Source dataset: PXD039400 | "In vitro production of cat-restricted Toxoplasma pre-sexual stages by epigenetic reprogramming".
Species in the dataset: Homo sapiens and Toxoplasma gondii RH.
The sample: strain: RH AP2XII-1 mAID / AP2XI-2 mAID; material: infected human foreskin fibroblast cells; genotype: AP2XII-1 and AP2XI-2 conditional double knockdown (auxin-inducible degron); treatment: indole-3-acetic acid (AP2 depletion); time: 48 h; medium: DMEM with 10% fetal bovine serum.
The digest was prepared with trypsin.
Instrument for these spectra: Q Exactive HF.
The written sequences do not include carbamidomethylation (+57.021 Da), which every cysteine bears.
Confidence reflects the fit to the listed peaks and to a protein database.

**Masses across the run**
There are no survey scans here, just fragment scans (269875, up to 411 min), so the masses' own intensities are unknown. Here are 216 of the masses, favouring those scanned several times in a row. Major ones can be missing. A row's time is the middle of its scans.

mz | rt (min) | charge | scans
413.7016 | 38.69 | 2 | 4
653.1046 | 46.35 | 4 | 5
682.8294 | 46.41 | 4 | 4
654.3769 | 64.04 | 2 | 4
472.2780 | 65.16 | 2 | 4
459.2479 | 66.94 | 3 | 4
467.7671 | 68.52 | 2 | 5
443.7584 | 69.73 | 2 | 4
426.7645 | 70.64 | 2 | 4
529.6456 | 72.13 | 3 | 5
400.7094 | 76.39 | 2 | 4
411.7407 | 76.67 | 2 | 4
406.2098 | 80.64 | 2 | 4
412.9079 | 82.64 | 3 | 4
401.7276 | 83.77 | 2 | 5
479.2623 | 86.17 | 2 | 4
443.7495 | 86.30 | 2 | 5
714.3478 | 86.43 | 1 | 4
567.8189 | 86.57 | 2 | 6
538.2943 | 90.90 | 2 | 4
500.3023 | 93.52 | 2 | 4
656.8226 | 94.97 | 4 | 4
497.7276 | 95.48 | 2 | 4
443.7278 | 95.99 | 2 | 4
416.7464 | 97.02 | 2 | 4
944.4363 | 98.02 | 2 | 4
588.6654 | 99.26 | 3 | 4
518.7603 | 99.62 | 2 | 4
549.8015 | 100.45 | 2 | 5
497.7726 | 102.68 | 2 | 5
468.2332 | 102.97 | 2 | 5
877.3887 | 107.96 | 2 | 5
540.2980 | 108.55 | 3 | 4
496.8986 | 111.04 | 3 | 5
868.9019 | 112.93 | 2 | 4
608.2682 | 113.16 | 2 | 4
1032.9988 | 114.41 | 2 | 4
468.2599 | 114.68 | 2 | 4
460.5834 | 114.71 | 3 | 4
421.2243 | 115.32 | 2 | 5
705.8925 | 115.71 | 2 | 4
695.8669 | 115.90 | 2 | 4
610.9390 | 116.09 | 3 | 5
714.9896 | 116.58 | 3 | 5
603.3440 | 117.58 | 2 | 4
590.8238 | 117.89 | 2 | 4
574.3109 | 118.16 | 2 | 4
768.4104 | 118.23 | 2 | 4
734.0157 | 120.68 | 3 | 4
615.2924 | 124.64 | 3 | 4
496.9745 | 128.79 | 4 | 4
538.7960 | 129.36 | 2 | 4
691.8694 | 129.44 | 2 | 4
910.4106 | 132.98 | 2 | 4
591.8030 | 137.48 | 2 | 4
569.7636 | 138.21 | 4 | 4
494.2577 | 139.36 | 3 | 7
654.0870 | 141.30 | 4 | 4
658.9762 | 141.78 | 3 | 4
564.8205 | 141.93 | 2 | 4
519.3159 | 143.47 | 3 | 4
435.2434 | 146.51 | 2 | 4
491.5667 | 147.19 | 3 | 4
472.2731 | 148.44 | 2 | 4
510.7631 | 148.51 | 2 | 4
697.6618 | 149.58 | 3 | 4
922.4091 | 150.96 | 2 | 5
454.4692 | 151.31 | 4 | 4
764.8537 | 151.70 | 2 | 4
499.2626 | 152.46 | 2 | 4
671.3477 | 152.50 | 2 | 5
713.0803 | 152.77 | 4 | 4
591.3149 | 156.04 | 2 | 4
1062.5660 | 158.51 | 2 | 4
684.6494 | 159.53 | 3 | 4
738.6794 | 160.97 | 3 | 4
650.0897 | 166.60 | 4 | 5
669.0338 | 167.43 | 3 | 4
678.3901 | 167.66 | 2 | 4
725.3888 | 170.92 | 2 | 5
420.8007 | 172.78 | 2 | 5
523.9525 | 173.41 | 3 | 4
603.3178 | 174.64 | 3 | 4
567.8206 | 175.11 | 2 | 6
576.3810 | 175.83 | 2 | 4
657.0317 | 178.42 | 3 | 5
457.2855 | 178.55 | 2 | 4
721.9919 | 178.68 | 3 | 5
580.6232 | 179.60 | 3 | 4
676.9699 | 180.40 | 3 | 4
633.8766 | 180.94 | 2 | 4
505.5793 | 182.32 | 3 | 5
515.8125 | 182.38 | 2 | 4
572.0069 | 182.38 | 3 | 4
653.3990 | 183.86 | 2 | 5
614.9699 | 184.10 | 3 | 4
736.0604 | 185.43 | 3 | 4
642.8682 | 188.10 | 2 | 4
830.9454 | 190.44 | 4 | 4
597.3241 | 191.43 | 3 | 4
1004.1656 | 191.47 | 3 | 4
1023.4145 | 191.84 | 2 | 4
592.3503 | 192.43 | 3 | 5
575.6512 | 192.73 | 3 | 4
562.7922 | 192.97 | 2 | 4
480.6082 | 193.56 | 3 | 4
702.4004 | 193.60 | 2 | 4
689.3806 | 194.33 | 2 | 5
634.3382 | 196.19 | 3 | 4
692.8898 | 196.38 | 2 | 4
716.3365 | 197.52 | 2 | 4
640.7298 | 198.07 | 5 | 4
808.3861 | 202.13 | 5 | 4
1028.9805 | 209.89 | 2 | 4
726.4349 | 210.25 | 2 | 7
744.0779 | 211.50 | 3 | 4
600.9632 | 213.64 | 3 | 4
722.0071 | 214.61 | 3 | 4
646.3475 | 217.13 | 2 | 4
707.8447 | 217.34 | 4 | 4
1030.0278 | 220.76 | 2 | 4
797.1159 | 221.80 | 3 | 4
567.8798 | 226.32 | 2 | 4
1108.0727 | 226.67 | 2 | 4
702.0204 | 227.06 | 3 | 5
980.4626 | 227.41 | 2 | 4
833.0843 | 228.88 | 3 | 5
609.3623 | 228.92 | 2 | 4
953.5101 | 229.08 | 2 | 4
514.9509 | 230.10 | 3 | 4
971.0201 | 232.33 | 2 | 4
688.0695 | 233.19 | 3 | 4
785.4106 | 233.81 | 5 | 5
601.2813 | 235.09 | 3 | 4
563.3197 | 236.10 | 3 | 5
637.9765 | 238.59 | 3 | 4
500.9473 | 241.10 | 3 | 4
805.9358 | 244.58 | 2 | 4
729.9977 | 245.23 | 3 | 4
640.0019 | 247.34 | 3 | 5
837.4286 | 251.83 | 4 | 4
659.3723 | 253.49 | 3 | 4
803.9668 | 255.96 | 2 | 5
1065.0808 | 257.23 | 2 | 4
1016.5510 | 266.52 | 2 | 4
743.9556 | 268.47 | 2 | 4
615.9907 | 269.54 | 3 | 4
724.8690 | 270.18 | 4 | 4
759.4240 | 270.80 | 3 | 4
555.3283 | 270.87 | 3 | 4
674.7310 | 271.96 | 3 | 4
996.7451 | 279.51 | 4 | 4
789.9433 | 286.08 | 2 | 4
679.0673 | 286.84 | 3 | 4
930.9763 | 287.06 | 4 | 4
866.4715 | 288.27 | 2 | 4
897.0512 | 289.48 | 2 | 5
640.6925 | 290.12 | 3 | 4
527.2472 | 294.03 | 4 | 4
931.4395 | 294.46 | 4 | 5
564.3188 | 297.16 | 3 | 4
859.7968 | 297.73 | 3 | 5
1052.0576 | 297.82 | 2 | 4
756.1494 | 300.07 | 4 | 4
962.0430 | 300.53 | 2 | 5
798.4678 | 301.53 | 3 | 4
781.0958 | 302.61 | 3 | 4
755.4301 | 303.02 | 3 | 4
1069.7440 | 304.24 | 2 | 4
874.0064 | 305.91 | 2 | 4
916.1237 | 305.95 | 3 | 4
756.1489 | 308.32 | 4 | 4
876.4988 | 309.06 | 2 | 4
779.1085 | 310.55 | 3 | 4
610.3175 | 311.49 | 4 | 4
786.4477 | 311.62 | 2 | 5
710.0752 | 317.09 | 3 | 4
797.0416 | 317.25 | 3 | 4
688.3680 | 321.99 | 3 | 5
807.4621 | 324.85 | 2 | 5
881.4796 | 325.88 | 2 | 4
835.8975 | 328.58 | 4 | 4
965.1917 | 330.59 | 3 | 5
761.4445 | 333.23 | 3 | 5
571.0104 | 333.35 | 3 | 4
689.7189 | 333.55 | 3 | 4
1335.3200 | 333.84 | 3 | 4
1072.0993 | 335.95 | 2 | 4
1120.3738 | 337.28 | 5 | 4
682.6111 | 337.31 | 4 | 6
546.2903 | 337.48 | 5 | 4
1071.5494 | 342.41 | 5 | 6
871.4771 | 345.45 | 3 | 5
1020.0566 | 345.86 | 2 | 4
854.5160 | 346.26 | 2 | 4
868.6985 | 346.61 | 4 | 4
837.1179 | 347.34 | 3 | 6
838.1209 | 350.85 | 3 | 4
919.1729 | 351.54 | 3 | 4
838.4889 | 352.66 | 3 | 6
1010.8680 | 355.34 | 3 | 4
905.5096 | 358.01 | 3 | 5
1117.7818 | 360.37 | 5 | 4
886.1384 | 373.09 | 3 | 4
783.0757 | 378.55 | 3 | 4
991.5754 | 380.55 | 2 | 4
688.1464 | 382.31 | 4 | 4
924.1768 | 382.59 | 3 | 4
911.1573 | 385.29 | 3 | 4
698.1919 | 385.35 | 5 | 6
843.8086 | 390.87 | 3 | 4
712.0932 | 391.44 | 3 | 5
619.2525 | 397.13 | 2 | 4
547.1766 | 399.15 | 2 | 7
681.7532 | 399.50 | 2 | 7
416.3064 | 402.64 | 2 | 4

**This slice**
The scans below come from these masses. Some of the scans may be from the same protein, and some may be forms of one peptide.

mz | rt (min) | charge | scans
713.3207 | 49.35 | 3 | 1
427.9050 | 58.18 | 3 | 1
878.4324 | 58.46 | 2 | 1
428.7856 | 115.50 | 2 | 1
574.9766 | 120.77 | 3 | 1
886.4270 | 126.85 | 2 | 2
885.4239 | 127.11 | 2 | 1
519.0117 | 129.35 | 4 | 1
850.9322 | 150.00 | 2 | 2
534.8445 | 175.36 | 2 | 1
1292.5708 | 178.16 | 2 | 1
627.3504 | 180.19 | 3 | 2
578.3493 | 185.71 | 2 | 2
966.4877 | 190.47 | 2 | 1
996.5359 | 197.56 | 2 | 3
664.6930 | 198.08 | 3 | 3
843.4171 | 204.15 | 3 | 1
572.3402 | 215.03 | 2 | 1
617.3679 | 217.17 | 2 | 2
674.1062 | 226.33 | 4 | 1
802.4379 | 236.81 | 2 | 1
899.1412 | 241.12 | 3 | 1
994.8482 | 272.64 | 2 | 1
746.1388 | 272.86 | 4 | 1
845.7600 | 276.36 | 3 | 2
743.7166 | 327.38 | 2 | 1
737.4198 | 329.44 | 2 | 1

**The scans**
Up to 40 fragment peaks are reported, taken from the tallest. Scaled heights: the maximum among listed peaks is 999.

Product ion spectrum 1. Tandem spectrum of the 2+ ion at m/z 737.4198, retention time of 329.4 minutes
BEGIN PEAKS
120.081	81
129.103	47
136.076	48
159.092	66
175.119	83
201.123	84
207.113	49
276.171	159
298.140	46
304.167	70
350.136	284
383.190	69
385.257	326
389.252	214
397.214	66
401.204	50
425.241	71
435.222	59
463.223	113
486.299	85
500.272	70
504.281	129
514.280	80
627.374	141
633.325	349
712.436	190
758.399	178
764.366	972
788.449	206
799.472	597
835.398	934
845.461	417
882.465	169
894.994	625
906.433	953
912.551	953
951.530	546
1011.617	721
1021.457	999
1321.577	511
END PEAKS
ID: SFDIVLSLVDPLR - 99%
From: Nrap protein (BN1205_040570, A0A125YV53, Toxoplasma gondii)
Peaks accounted for:
ion	m/z
y8	912.551
y9	1011.617
y7	799.472
y3	385.257
b3	350.136
y6	712.436
b4	463.223
y1	175.119
immonium F	120.081
internal LVDP	425.241
a4	435.222
a2	207.113

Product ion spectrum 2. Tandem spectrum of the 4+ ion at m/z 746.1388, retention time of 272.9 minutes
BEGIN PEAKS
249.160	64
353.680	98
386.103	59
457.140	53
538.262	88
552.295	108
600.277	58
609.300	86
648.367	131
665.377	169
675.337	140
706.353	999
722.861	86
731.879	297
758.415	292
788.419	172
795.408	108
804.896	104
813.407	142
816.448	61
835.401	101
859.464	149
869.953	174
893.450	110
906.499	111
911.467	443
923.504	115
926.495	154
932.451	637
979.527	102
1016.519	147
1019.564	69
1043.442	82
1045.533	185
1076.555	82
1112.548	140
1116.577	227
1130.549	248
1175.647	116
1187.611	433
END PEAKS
ID: LYPTIHTVFDPHGFLIPTPEPATFDR - 90%
From: Nrap protein (BN1205_040570, A0A125YV53, Toxoplasma gondii)
Peaks accounted for:
ion	m/z
y6	706.353
y8	932.451
b10	1187.611
y10	1130.549
b15 2+	869.953
internal PHGFLI	665.377
b16 2+	926.495
b14 2+	813.407
y10-H2O	1112.548
internal PHGFL	552.295
y7	835.401
y6 2+	353.680
y4	538.262
y5	609.300
a2	249.160

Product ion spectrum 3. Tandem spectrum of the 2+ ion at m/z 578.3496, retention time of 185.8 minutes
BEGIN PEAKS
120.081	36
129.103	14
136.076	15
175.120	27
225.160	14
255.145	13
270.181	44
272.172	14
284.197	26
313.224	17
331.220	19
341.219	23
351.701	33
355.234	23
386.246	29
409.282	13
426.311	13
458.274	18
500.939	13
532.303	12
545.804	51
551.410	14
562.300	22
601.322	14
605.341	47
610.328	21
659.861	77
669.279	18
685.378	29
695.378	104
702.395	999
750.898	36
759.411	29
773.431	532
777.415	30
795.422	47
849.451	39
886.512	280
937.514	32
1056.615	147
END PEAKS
ID: VGLLAPFSVPR - 99%
From: Nrap protein (BN1205_040570, A0A125YV53, Toxoplasma gondii)
Peaks accounted for:
ion	m/z
y6	702.395
y7	773.431
y8	886.512
y10	1056.615
y5	605.341
b3	270.181
immonium F	120.081
y6 2+	351.701
y1	175.120
internal GLL	284.197
internal GLLA	355.234
y4	458.274
a2	129.103
y2	272.172
y2-NH3	255.145

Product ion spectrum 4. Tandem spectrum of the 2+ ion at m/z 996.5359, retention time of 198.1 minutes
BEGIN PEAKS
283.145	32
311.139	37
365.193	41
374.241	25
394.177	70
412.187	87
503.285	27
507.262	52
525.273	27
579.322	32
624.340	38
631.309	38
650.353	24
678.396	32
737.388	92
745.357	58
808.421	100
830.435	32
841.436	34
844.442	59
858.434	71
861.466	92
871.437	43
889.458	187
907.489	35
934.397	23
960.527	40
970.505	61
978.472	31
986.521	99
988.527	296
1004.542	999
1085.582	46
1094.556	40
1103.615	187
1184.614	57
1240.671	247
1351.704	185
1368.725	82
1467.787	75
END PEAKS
ID: FYTLVQHVPVASFENLK - 99%
From: 60s ribosomal protein L31, putative (BN1205_080490, B9Q1A7, Toxoplasma gondii)
Peaks accounted for:
ion	m/z
y9	1004.542
b8	988.527
y11	1240.671
b7	889.458
y10	1103.615
y12-NH3	1351.704
y7	808.421
y6	737.388
a7	861.466
b3	412.187
y12	1368.725
y13	1467.787
b15-NH3 2+	858.434
b3-H2O	394.177
b4-H2O	507.262
b9	1085.582
internal VQH	365.193
a8	960.527
internal PVASFE	631.309
b5	624.340
b2	311.139
y8	907.489
a2	283.145
y4	503.285
b4	525.273
y3	374.241
y5	650.353

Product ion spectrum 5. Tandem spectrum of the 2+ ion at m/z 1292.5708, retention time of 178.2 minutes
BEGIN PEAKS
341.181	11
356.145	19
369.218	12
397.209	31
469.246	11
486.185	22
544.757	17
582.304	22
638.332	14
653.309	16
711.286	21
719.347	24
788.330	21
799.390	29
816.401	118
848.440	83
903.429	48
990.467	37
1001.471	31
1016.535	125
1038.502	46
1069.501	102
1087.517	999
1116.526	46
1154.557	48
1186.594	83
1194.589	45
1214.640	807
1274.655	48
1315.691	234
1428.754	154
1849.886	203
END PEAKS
ID: not identified

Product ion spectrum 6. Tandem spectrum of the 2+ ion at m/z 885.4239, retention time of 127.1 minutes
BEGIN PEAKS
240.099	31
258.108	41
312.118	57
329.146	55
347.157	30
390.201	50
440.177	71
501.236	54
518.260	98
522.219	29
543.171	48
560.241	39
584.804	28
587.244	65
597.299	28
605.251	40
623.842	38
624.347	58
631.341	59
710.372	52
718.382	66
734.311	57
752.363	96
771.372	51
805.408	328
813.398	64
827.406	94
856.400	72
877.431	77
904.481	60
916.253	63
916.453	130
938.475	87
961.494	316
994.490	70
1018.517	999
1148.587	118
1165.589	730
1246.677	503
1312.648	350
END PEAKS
ID: EAEQFFGGVSSLQDAGK - 99%
From: Nrap protein (BN1205_040570, A0A125YV53, Toxoplasma gondii)
Peaks accounted for:
ion	m/z
y11	1018.517
y12	1165.589
y13	1312.648
y8	805.408
y10	961.494
y5	518.260
b4-H2O	440.177
y7	718.382
b5-H2O	587.244
y9	904.481
y6	631.341
b6-H2O	734.311
b3-H2O	312.118
internal AEQ	329.146
y5-NH3	501.236
y4	390.201
internal EQ	258.108
b5	605.251
internal EQ-H2O	240.099

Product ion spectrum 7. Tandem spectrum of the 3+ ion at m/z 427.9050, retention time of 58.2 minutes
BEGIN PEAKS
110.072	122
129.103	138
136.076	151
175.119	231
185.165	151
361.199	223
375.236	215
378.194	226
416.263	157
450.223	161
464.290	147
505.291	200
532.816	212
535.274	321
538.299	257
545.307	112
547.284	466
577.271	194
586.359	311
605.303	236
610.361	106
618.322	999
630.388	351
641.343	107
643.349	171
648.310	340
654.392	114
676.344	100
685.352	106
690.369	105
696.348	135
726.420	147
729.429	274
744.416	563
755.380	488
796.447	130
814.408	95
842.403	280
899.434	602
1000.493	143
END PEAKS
ID: LVGLGSHAGDSLR - 99%
From: Nrap protein (BN1205_040570, A0A125YV53, Toxoplasma gondii)
Peaks accounted for:
ion	m/z
y6	618.322
y9	899.434
y7	755.380
y5	547.284
y11 2+	535.274
y1	175.119
y7 2+	378.194
y3	375.236
y9 2+	450.223
a2	185.165
immonium H	110.072

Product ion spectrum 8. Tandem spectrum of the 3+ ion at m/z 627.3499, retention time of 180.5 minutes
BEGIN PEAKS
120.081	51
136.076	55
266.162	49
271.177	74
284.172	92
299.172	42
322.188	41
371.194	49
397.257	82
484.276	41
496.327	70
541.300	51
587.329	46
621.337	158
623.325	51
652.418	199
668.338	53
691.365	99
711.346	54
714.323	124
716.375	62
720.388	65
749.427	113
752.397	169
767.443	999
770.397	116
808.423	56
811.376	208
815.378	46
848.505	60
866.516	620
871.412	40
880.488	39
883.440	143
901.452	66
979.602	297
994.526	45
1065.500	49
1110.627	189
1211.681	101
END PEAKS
ID: no confident match

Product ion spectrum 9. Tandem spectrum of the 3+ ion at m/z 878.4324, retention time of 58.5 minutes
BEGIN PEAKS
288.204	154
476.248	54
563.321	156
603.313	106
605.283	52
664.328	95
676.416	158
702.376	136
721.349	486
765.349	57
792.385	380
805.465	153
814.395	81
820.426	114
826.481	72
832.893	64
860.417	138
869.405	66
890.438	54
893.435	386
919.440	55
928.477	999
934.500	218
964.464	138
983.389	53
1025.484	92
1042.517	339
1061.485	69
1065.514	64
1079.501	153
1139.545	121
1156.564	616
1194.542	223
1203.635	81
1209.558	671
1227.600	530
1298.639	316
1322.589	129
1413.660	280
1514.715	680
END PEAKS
ID: none found
Seems to contain ions of: LQTDAANNPEVEADIR (2+, m/z 878.43): y2 288.204, y5 603.313, y6 702.376, y8 928.477, y9 1042.517, y10 1156.564, y11 1227.600, y12 1298.639, y13 1413.660, y14 1514.715

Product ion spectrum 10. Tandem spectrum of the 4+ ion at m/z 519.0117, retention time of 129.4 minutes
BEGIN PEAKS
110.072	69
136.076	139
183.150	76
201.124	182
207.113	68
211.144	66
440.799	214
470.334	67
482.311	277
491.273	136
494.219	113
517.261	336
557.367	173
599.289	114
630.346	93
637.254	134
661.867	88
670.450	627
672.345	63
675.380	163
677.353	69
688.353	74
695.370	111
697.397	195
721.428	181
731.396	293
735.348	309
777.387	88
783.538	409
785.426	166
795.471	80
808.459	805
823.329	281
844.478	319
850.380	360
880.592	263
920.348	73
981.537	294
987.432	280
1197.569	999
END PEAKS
ID: AALHPEASVPLHDYFSYR - 90%
From: Nrap protein (BN1205_040570, A0A125YV53, Toxoplasma gondii)
Peaks accounted for:
ion	m/z
y9	1197.569
y6	850.380
y5	735.348
y7	987.432
immonium Y	136.076
y9 2+	599.289
y7 2+	494.219
b8	777.387
immonium H	110.072
b7-H2O	672.345
Probably mixed in: GTPLISPLIK (2+, m/z 519.83): y4 470.334, y5 557.367, y6 670.450, y7 783.538, y8 880.592

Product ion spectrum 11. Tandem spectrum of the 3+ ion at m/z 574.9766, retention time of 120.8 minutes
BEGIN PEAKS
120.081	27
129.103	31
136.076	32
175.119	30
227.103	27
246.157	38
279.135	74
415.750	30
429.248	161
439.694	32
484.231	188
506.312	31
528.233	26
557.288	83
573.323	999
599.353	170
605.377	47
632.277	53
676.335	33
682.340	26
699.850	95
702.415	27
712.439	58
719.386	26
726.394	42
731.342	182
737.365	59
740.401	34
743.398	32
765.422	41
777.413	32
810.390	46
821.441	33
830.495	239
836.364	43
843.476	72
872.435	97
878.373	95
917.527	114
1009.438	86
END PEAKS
ID: HGFAAPPQSPQVAFLR - 90%
From: Nrap protein (BN1205_040570, A0A125YV53, Toxoplasma gondii)
Peaks accounted for:
ion	m/z
y7	830.495
b5	484.231
y8	917.527
y5	605.377
y4	506.312
y1	175.119
y7 2+	415.750
immonium F	120.081
Probably mixed in: KDCEVVM(ox)MIGLPGAGK (3+, m/z 574.29): y5 429.248, y7 599.353, b5 632.277, y8 712.439, b6 731.342, y9 843.476, b7 878.373

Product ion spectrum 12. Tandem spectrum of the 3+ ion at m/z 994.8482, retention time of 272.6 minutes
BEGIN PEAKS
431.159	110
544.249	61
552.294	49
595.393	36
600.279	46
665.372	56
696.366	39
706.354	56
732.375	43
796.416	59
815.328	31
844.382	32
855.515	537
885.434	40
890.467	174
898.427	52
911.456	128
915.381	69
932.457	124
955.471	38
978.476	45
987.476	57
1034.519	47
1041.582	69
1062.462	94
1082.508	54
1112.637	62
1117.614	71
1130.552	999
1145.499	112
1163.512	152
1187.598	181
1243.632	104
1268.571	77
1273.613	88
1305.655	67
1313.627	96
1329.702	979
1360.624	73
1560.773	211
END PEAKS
ID: LYPTIHTVFDPHGFLIPTPEPATFDR via the M+1 peak - 60%; else something unlisted - 40%
From: Nrap protein (BN1205_040570, A0A125YV53, Toxoplasma gondii), if the peptide is right
Peaks accounted for:
ion	m/z
y10	1130.552
b10	1187.598
y8	932.457
y11	1243.632
y6	706.354
internal PHGFL	552.294
y17 2+	955.471

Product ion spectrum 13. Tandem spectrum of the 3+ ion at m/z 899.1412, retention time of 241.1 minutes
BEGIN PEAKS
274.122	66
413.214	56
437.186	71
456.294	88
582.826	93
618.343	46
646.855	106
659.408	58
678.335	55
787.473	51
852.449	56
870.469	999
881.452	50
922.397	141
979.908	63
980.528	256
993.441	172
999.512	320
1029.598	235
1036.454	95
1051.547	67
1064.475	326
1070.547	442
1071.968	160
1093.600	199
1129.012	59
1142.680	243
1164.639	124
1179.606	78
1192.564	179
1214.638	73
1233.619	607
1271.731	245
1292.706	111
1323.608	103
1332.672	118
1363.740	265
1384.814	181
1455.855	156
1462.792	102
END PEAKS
ID: LSIFHPADVLAAGAVYAEPTSEPLAR - 90%
From: Nrap protein (BN1205_040570, A0A125YV53, Toxoplasma gondii)
Peaks accounted for:
ion	m/z
y8	870.469
y11	1233.619
y10	1070.547
y9	999.512
b14	1363.740
b9	980.528
b10	1093.600
b11	1164.639
y12	1332.672
b13	1292.706
b13 2+	646.855
b15	1462.792
b11 2+	582.826
y4	456.294
y8-H2O	852.449
b8	881.452
b12 2+	618.343
Probably mixed in: LCYIALDFDEEMKAAEDSSDIEK (3+, m/z 898.07): b2 274.122, b3 437.186, y6 678.335, y8 922.397, y9 993.441, y10 1064.475, y11 1192.564, y12 1323.608

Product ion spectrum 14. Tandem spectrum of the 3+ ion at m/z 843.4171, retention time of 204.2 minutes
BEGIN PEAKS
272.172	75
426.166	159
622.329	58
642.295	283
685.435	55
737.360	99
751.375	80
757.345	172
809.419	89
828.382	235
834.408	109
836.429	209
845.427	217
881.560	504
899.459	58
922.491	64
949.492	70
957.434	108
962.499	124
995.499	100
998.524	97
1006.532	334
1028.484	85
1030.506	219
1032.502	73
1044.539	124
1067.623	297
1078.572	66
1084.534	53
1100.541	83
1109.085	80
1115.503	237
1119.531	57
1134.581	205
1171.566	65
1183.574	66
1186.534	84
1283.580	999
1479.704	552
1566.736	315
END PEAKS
ID: YFDLPVNISPVPASAEAGAEHGMR - 90%
From: Nrap protein (BN1205_040570, A0A125YV53, Toxoplasma gondii)
Peaks accounted for:
ion	m/z
y13	1283.580
y15	1479.704
y16	1566.736
y13 2+	642.295
y11	1115.503
y8	828.382
y7	757.345
b3	426.166
b8	962.499
y9	957.434
y20 2+	995.499
y12	1186.534
y22-H2O 2+	1100.541
b9-NH3	1032.502

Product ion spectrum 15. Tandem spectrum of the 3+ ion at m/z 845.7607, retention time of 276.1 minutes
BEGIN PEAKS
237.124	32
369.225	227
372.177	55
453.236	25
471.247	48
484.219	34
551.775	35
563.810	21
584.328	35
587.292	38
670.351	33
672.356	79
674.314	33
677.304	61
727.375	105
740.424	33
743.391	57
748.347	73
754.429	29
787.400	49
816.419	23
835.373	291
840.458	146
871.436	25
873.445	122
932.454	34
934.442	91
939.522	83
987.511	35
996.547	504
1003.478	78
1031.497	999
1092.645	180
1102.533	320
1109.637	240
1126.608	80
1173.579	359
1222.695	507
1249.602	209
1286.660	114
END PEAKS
ID: AVESLKDPFDALFAPVSAACAAER - 90%
From: Nrap protein (BN1205_040570, A0A125YV53, Toxoplasma gondii)
Peaks accounted for:
ion	m/z
y10	1031.497
b11	1173.579
b10	1102.533
y8	835.373
y12	1249.602
b8	840.458
b12	1286.660
y9	934.442
y7	748.347
y6	677.304
b7	743.391
b11 2+	587.292
b9	987.511
b10 2+	551.775

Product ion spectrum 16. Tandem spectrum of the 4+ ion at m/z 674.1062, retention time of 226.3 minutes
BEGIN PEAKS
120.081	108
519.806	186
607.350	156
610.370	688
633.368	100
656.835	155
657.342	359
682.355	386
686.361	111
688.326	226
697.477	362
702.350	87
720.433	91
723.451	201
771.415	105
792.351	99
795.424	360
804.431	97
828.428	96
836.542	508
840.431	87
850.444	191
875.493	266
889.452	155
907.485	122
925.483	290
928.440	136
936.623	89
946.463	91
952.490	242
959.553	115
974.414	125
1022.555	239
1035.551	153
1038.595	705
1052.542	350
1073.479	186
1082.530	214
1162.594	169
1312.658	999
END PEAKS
ID: TVHPVVLEFESSSGWPEDPLAIRK - 60%; else something unlisted - 40%
From: Nrap protein (BN1205_040570, A0A125YV53, Toxoplasma gondii), if the peptide is right
Peaks accounted for:
ion	m/z
y9	1038.595
y6	697.477
b8	875.493
b9	1022.555
y9 2+	519.806
immonium F	120.081
b6	633.368

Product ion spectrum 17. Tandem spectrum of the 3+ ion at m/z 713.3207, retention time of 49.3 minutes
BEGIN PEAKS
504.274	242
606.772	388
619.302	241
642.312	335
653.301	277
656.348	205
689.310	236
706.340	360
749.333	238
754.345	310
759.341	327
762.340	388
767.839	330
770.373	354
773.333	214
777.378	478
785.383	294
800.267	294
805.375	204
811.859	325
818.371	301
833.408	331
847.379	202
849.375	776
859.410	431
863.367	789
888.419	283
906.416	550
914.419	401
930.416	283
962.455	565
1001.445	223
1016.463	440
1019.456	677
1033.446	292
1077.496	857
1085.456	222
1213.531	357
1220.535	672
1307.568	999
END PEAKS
ID: GLCNADSLSGEQEASDKDNK - 90%
From: Nrap protein (BN1205_040570, A0A125YV53, Toxoplasma gondii)
Peaks accounted for:
ion	m/z
y12	1307.568
y11	1220.535
y8	906.416
y7	777.378
y9-H2O	1016.463
y6	706.340
y15 2+	811.859
y14 2+	754.345
y4	504.274
y5	619.302
y6-NH3	689.310
y16 2+	847.379

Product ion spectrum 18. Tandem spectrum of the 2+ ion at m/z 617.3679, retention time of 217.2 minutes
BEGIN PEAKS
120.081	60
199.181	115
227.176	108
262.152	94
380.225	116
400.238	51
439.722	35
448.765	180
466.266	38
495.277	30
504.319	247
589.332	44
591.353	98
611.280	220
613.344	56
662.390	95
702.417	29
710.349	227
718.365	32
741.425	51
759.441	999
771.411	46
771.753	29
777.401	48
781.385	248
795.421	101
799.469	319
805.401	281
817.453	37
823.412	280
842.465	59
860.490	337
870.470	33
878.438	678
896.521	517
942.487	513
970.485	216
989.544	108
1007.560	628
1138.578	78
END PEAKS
ID: LLFTPASPLFK - 99%
From: Nrap protein (BN1205_040570, A0A125YV53, Toxoplasma gondii)
Peaks accounted for:
ion	m/z
y7	759.441
y9	1007.560
y8	860.490
y4	504.319
y7 2+	380.225
a2	199.181
y9-H2O	989.544
b2	227.176
y5	591.353
y6	662.390
immonium F	120.081
y7-H2O	741.425
internal PASPL	466.266
y9-H2O 2+	495.277
Probably mixed in: TRFPFSSFPAVSFDSR (3+, m/z 616.64): y2 262.152, y5 611.280, y6 710.349, y7 781.385, b7 823.412, y8 878.438, b8 970.485, b10 1138.578

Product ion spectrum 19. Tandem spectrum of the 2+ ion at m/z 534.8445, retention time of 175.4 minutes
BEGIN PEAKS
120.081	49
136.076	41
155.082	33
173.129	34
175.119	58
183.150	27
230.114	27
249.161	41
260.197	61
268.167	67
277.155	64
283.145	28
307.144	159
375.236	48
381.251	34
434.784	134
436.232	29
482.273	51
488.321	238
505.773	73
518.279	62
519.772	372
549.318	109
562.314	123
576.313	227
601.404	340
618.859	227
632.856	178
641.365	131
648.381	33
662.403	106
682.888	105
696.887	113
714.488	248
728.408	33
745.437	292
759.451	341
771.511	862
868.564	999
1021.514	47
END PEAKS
ID: VTPGLLLSLR - 99%
From: Nrap protein (BN1205_040570, A0A125YV53, Toxoplasma gondii)
Peaks accounted for:
ion	m/z
y8	868.564
y7	771.511
y5	601.404
y6	714.488
y4	488.321
y8 2+	434.784
internal PGL	268.167
y1	175.119
y3	375.236
internal PGLL	381.251
a2	173.129
internal PG	155.082
Probably mixed in: FYPLLFNR (2+, m/z 535.30): y3 436.232, y4 549.318, y5 662.403, y6 759.451

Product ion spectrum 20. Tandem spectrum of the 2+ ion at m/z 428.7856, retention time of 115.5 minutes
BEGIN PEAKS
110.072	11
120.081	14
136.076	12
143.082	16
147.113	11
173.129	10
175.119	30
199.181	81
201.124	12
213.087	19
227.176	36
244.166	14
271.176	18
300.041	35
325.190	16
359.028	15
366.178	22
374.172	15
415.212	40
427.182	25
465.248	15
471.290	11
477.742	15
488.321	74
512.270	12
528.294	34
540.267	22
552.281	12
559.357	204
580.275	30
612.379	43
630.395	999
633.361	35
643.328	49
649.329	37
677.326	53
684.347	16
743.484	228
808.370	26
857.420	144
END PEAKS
ID: LLAASLLR - 99%
From: Nrap protein (BN1205_040570, A0A125YV53, Toxoplasma gondii)
Peaks accounted for:
ion	m/z
y6	630.395
y7	743.484
y5	559.357
a2	199.181
y4	488.321
y6-H2O	612.379
b2	227.176
y1	175.119
y2-NH3	271.176
internal AA	143.082
y4-NH3	471.290
Probably mixed in: ISMPDVDLHMK (3+, m/z 429.22): y1 147.113, b2 201.124, y3 415.212, y4 528.294, y5 643.328, y7 857.420

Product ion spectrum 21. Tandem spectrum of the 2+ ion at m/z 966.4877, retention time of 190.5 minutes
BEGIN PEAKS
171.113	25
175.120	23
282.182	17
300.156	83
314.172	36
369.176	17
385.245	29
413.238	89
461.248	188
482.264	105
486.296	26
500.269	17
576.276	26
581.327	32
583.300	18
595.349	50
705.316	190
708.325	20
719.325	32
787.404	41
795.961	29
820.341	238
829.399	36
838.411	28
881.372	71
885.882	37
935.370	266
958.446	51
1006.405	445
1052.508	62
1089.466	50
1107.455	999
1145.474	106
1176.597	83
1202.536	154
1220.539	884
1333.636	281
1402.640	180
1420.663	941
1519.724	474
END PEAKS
ID: VAEIVSLLTADDEDGSAAR - 99%
From: Nrap protein (BN1205_040570, A0A125YV53, Toxoplasma gondii)
Peaks accounted for:
ion	m/z
y11	1107.455
y14	1420.663
y12	1220.539
y15	1519.724
y10	1006.405
y13	1333.636
y9	935.370
y8	820.341
y7	705.316
y5	461.248
y14-H2O	1402.640
y12-H2O	1202.536
b4	413.238
b3	300.156
internal AEI	314.172
b6-H2O	581.327
a4	385.245
y6	576.276
b2	171.113
y1	175.120

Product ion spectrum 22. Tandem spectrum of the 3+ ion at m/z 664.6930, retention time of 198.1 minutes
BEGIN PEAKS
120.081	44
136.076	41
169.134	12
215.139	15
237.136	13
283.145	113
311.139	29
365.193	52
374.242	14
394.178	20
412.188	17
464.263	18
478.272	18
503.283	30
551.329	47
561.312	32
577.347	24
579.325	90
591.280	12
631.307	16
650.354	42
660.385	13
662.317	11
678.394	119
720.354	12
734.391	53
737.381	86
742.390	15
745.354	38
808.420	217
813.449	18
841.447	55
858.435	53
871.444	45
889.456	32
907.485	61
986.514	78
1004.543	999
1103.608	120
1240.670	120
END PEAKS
The same neutral mass as scan 4, in a different charge state and at about the same time. Shared peaks include scan 4's y4, y5, y6, y7, y8, y9, y10 and y11.
ID: FYTLVQHVPVASFENLK - 99%
From: 60s ribosomal protein L31, putative (BN1205_080490, B9Q1A7, Toxoplasma gondii)
Peaks accounted for:
ion	m/z
y9	1004.543
y7	808.420
y10	1103.608
y11	1240.670
a2	283.145
y6	737.381
y8	907.485
y13 2+	734.391
b15-NH3 2+	858.435
internal VQH	365.193
b7-H2O	871.444
immonium F	120.081
y5	650.354
immonium Y	136.076
b7	889.456
y15 3+	561.312
y4	503.283
b2	311.139
b3-H2O	394.178
internal VQHV	464.263
b3	412.188
internal PVASFE	631.307
internal TL	215.139
y3	374.242
internal HV	237.136
y6-NH3	720.354

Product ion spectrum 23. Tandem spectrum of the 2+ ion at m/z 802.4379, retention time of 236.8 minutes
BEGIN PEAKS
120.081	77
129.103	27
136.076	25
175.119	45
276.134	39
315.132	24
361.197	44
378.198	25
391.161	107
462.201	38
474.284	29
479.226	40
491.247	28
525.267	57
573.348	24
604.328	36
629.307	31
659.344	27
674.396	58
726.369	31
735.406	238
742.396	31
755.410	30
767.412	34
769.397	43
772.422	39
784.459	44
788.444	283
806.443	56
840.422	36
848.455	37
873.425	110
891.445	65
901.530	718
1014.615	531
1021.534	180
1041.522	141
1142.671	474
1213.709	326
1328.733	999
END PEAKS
ID: FQDAQILNTVLWR - 99%
From: Nrap protein (BN1205_040570, A0A125YV53, Toxoplasma gondii)
Peaks accounted for:
ion	m/z
y11	1328.733
y7	901.530
y8	1014.615
y9	1142.671
y10	1213.709
y6	788.444
b3	391.161
immonium F	120.081
y5	674.396
y1	175.119
y2	361.197
b2	276.134
b4	462.201
y3	474.284
y4	573.348
internal QDA	315.132
Probably mixed in: EPPAPFSFPAVGGGAGGTAPLFSSGK (3+, m/z 801.74): y4 378.198, y5 525.267, y7 735.406, y8 806.443, y11 1021.534

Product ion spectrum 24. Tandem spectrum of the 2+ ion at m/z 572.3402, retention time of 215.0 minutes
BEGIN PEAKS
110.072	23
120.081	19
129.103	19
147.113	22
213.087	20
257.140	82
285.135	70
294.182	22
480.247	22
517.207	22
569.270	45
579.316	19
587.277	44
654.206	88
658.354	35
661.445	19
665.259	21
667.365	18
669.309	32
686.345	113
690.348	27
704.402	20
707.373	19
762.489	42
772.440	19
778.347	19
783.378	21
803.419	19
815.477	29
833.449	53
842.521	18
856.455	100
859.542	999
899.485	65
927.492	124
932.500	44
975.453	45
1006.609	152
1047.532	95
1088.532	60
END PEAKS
ID: HFPTLFLLR - 99%
From: Nrap protein (BN1205_040570, A0A125YV53, Toxoplasma gondii)
Peaks accounted for:
ion	m/z
y7	859.542
y8	1006.609
a2	257.140
b2	285.135
y6	762.489
immonium H	110.072
y5	661.445
immonium F	120.081
y7-NH3	842.521

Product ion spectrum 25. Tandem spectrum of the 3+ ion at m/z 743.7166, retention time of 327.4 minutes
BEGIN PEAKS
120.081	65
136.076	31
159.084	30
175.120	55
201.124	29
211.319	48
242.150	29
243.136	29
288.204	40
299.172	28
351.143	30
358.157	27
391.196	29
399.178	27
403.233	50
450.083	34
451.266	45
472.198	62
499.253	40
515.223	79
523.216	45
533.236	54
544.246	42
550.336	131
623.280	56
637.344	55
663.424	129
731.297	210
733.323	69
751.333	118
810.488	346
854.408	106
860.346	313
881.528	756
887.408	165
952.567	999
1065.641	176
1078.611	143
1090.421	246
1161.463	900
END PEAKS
ID: GRGEDSEETEAIAAFLVYLR via the M+3 peak - 99%
From: Nrap protein (BN1205_040570, A0A125YV53, Toxoplasma gondii)
Peaks accounted for:
ion	m/z
y8	952.567
b11	1161.463
y7	881.528
y6	810.488
b8	860.346
b10	1090.421
b7	731.297
y9	1065.641
y4	550.336
y5	663.424
b5	515.223
immonium F	120.081
b9-H2O 2+	472.198
y1	175.120
internal IAAF	403.233
y3	451.266
y2	288.204
immonium Y	136.076

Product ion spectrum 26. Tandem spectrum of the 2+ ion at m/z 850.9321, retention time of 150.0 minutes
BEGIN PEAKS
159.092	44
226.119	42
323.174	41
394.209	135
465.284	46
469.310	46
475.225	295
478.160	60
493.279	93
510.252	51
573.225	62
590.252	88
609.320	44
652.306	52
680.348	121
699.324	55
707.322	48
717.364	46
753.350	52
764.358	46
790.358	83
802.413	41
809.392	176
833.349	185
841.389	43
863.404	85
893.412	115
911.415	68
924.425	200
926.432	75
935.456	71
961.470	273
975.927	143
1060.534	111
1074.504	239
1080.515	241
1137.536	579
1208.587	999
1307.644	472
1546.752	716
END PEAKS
ID: GPPAAVAGGVDEAVESFK - 99%
From: Nrap protein (BN1205_040570, A0A125YV53, Toxoplasma gondii)
Peaks accounted for:
ion	m/z
y12	1208.587
y16	1546.752
y11	1137.536
y13	1307.644
y10	1080.515
b13-H2O	1074.504
y8	924.425
y7	809.392
b5	394.209
y6	680.348
b6	493.279
y4	510.252
y5	609.320
b4	323.174

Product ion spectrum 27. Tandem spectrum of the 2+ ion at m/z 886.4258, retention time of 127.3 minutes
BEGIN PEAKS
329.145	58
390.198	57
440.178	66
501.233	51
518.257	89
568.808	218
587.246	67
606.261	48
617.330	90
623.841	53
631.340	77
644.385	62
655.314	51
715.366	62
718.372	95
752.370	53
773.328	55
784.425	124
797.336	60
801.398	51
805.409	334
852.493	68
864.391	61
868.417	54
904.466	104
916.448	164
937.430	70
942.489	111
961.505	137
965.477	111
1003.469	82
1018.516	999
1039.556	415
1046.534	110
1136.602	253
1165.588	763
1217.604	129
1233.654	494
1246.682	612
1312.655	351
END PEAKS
ID: EAEQFFGGVSSLQDAGK via the M+2 peak - 99%
From: Nrap protein (BN1205_040570, A0A125YV53, Toxoplasma gondii)
Peaks accounted for:
ion	m/z
y11	1018.516
y12	1165.588
y13	1312.655
y8	805.409
y10	961.505
y9	904.466
y7	718.372
y5	518.257
y6	631.340
b5-H2O	587.246
b4-H2O	440.178
internal AEQ	329.145
y4	390.198
y5-NH3	501.233

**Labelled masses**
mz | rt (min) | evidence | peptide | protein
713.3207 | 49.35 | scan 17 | GLCNADSLSGEQEASDKDNK | Nrap protein (A0A125YV53)
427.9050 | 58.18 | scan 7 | LVGLGSHAGDSLR | Nrap protein (A0A125YV53)
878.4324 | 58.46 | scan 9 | unknown | -
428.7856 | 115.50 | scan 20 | LLAASLLR | Nrap protein (A0A125YV53)
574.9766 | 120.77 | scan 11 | HGFAAPPQSPQVAFLR | Nrap protein (A0A125YV53)
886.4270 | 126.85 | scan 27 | EAEQFFGGVSSLQDAGK via the M+2 peak | Nrap protein (A0A125YV53)
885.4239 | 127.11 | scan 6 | EAEQFFGGVSSLQDAGK | Nrap protein (A0A125YV53)
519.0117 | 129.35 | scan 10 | AALHPEASVPLHDYFSYR | Nrap protein (A0A125YV53)
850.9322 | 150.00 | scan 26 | GPPAAVAGGVDEAVESFK | Nrap protein (A0A125YV53)
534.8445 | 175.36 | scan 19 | VTPGLLLSLR | Nrap protein (A0A125YV53)
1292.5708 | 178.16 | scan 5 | unknown | -
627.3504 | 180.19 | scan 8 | unknown | -
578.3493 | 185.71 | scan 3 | VGLLAPFSVPR | Nrap protein (A0A125YV53)
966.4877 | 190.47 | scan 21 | VAEIVSLLTADDEDGSAAR | Nrap protein (A0A125YV53)
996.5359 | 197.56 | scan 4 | FYTLVQHVPVASFENLK | 60s ribosomal protein L31, putative (B9Q1A7)
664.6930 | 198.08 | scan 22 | FYTLVQHVPVASFENLK | 60s ribosomal protein L31, putative (B9Q1A7)
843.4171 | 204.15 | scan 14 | YFDLPVNISPVPASAEAGAEHGMR | Nrap protein (A0A125YV53)
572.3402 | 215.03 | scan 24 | HFPTLFLLR | Nrap protein (A0A125YV53)
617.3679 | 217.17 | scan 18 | LLFTPASPLFK | Nrap protein (A0A125YV53)
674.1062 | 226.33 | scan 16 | TVHPVVLEFESSSGWPEDPLAIRK (uncertain) | Nrap protein (A0A125YV53), if the peptide is right
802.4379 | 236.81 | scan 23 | FQDAQILNTVLWR | Nrap protein (A0A125YV53)
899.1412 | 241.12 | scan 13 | LSIFHPADVLAAGAVYAEPTSEPLAR | Nrap protein (A0A125YV53)
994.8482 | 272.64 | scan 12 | LYPTIHTVFDPHGFLIPTPEPATFDR via the M+1 peak (uncertain) | Nrap protein (A0A125YV53), if the peptide is right
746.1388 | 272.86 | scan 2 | LYPTIHTVFDPHGFLIPTPEPATFDR | Nrap protein (A0A125YV53)
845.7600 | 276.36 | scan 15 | AVESLKDPFDALFAPVSAACAAER | Nrap protein (A0A125YV53)
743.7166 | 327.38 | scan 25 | GRGEDSEETEAIAAFLVYLR via the M+3 peak | Nrap protein (A0A125YV53)
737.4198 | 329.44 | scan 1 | SFDIVLSLVDPLR | Nrap protein (A0A125YV53)

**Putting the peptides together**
- Scans 1, 2, 3, 6, 7, 10, 11, 13, 14, 15, 17, 18, 19, 20, 21, 23, 24, 25, 26 and 27: 19 peptides of Nrap protein (BN1205_040570, A0A125YV53, Toxoplasma gondii). These scans cover residues 47-63, 146-165, 303-313, 366-376, 623-646, 701-718, 778-785, 854-863, 876-893, 906-918, 958-966, 1064-1087, 1150-1175, 1184-1196, 1204-1242, 1335-1350, 1392-1417 and 1453-1465 of its 1628 residues. Scans 12 and 16 may belong here too.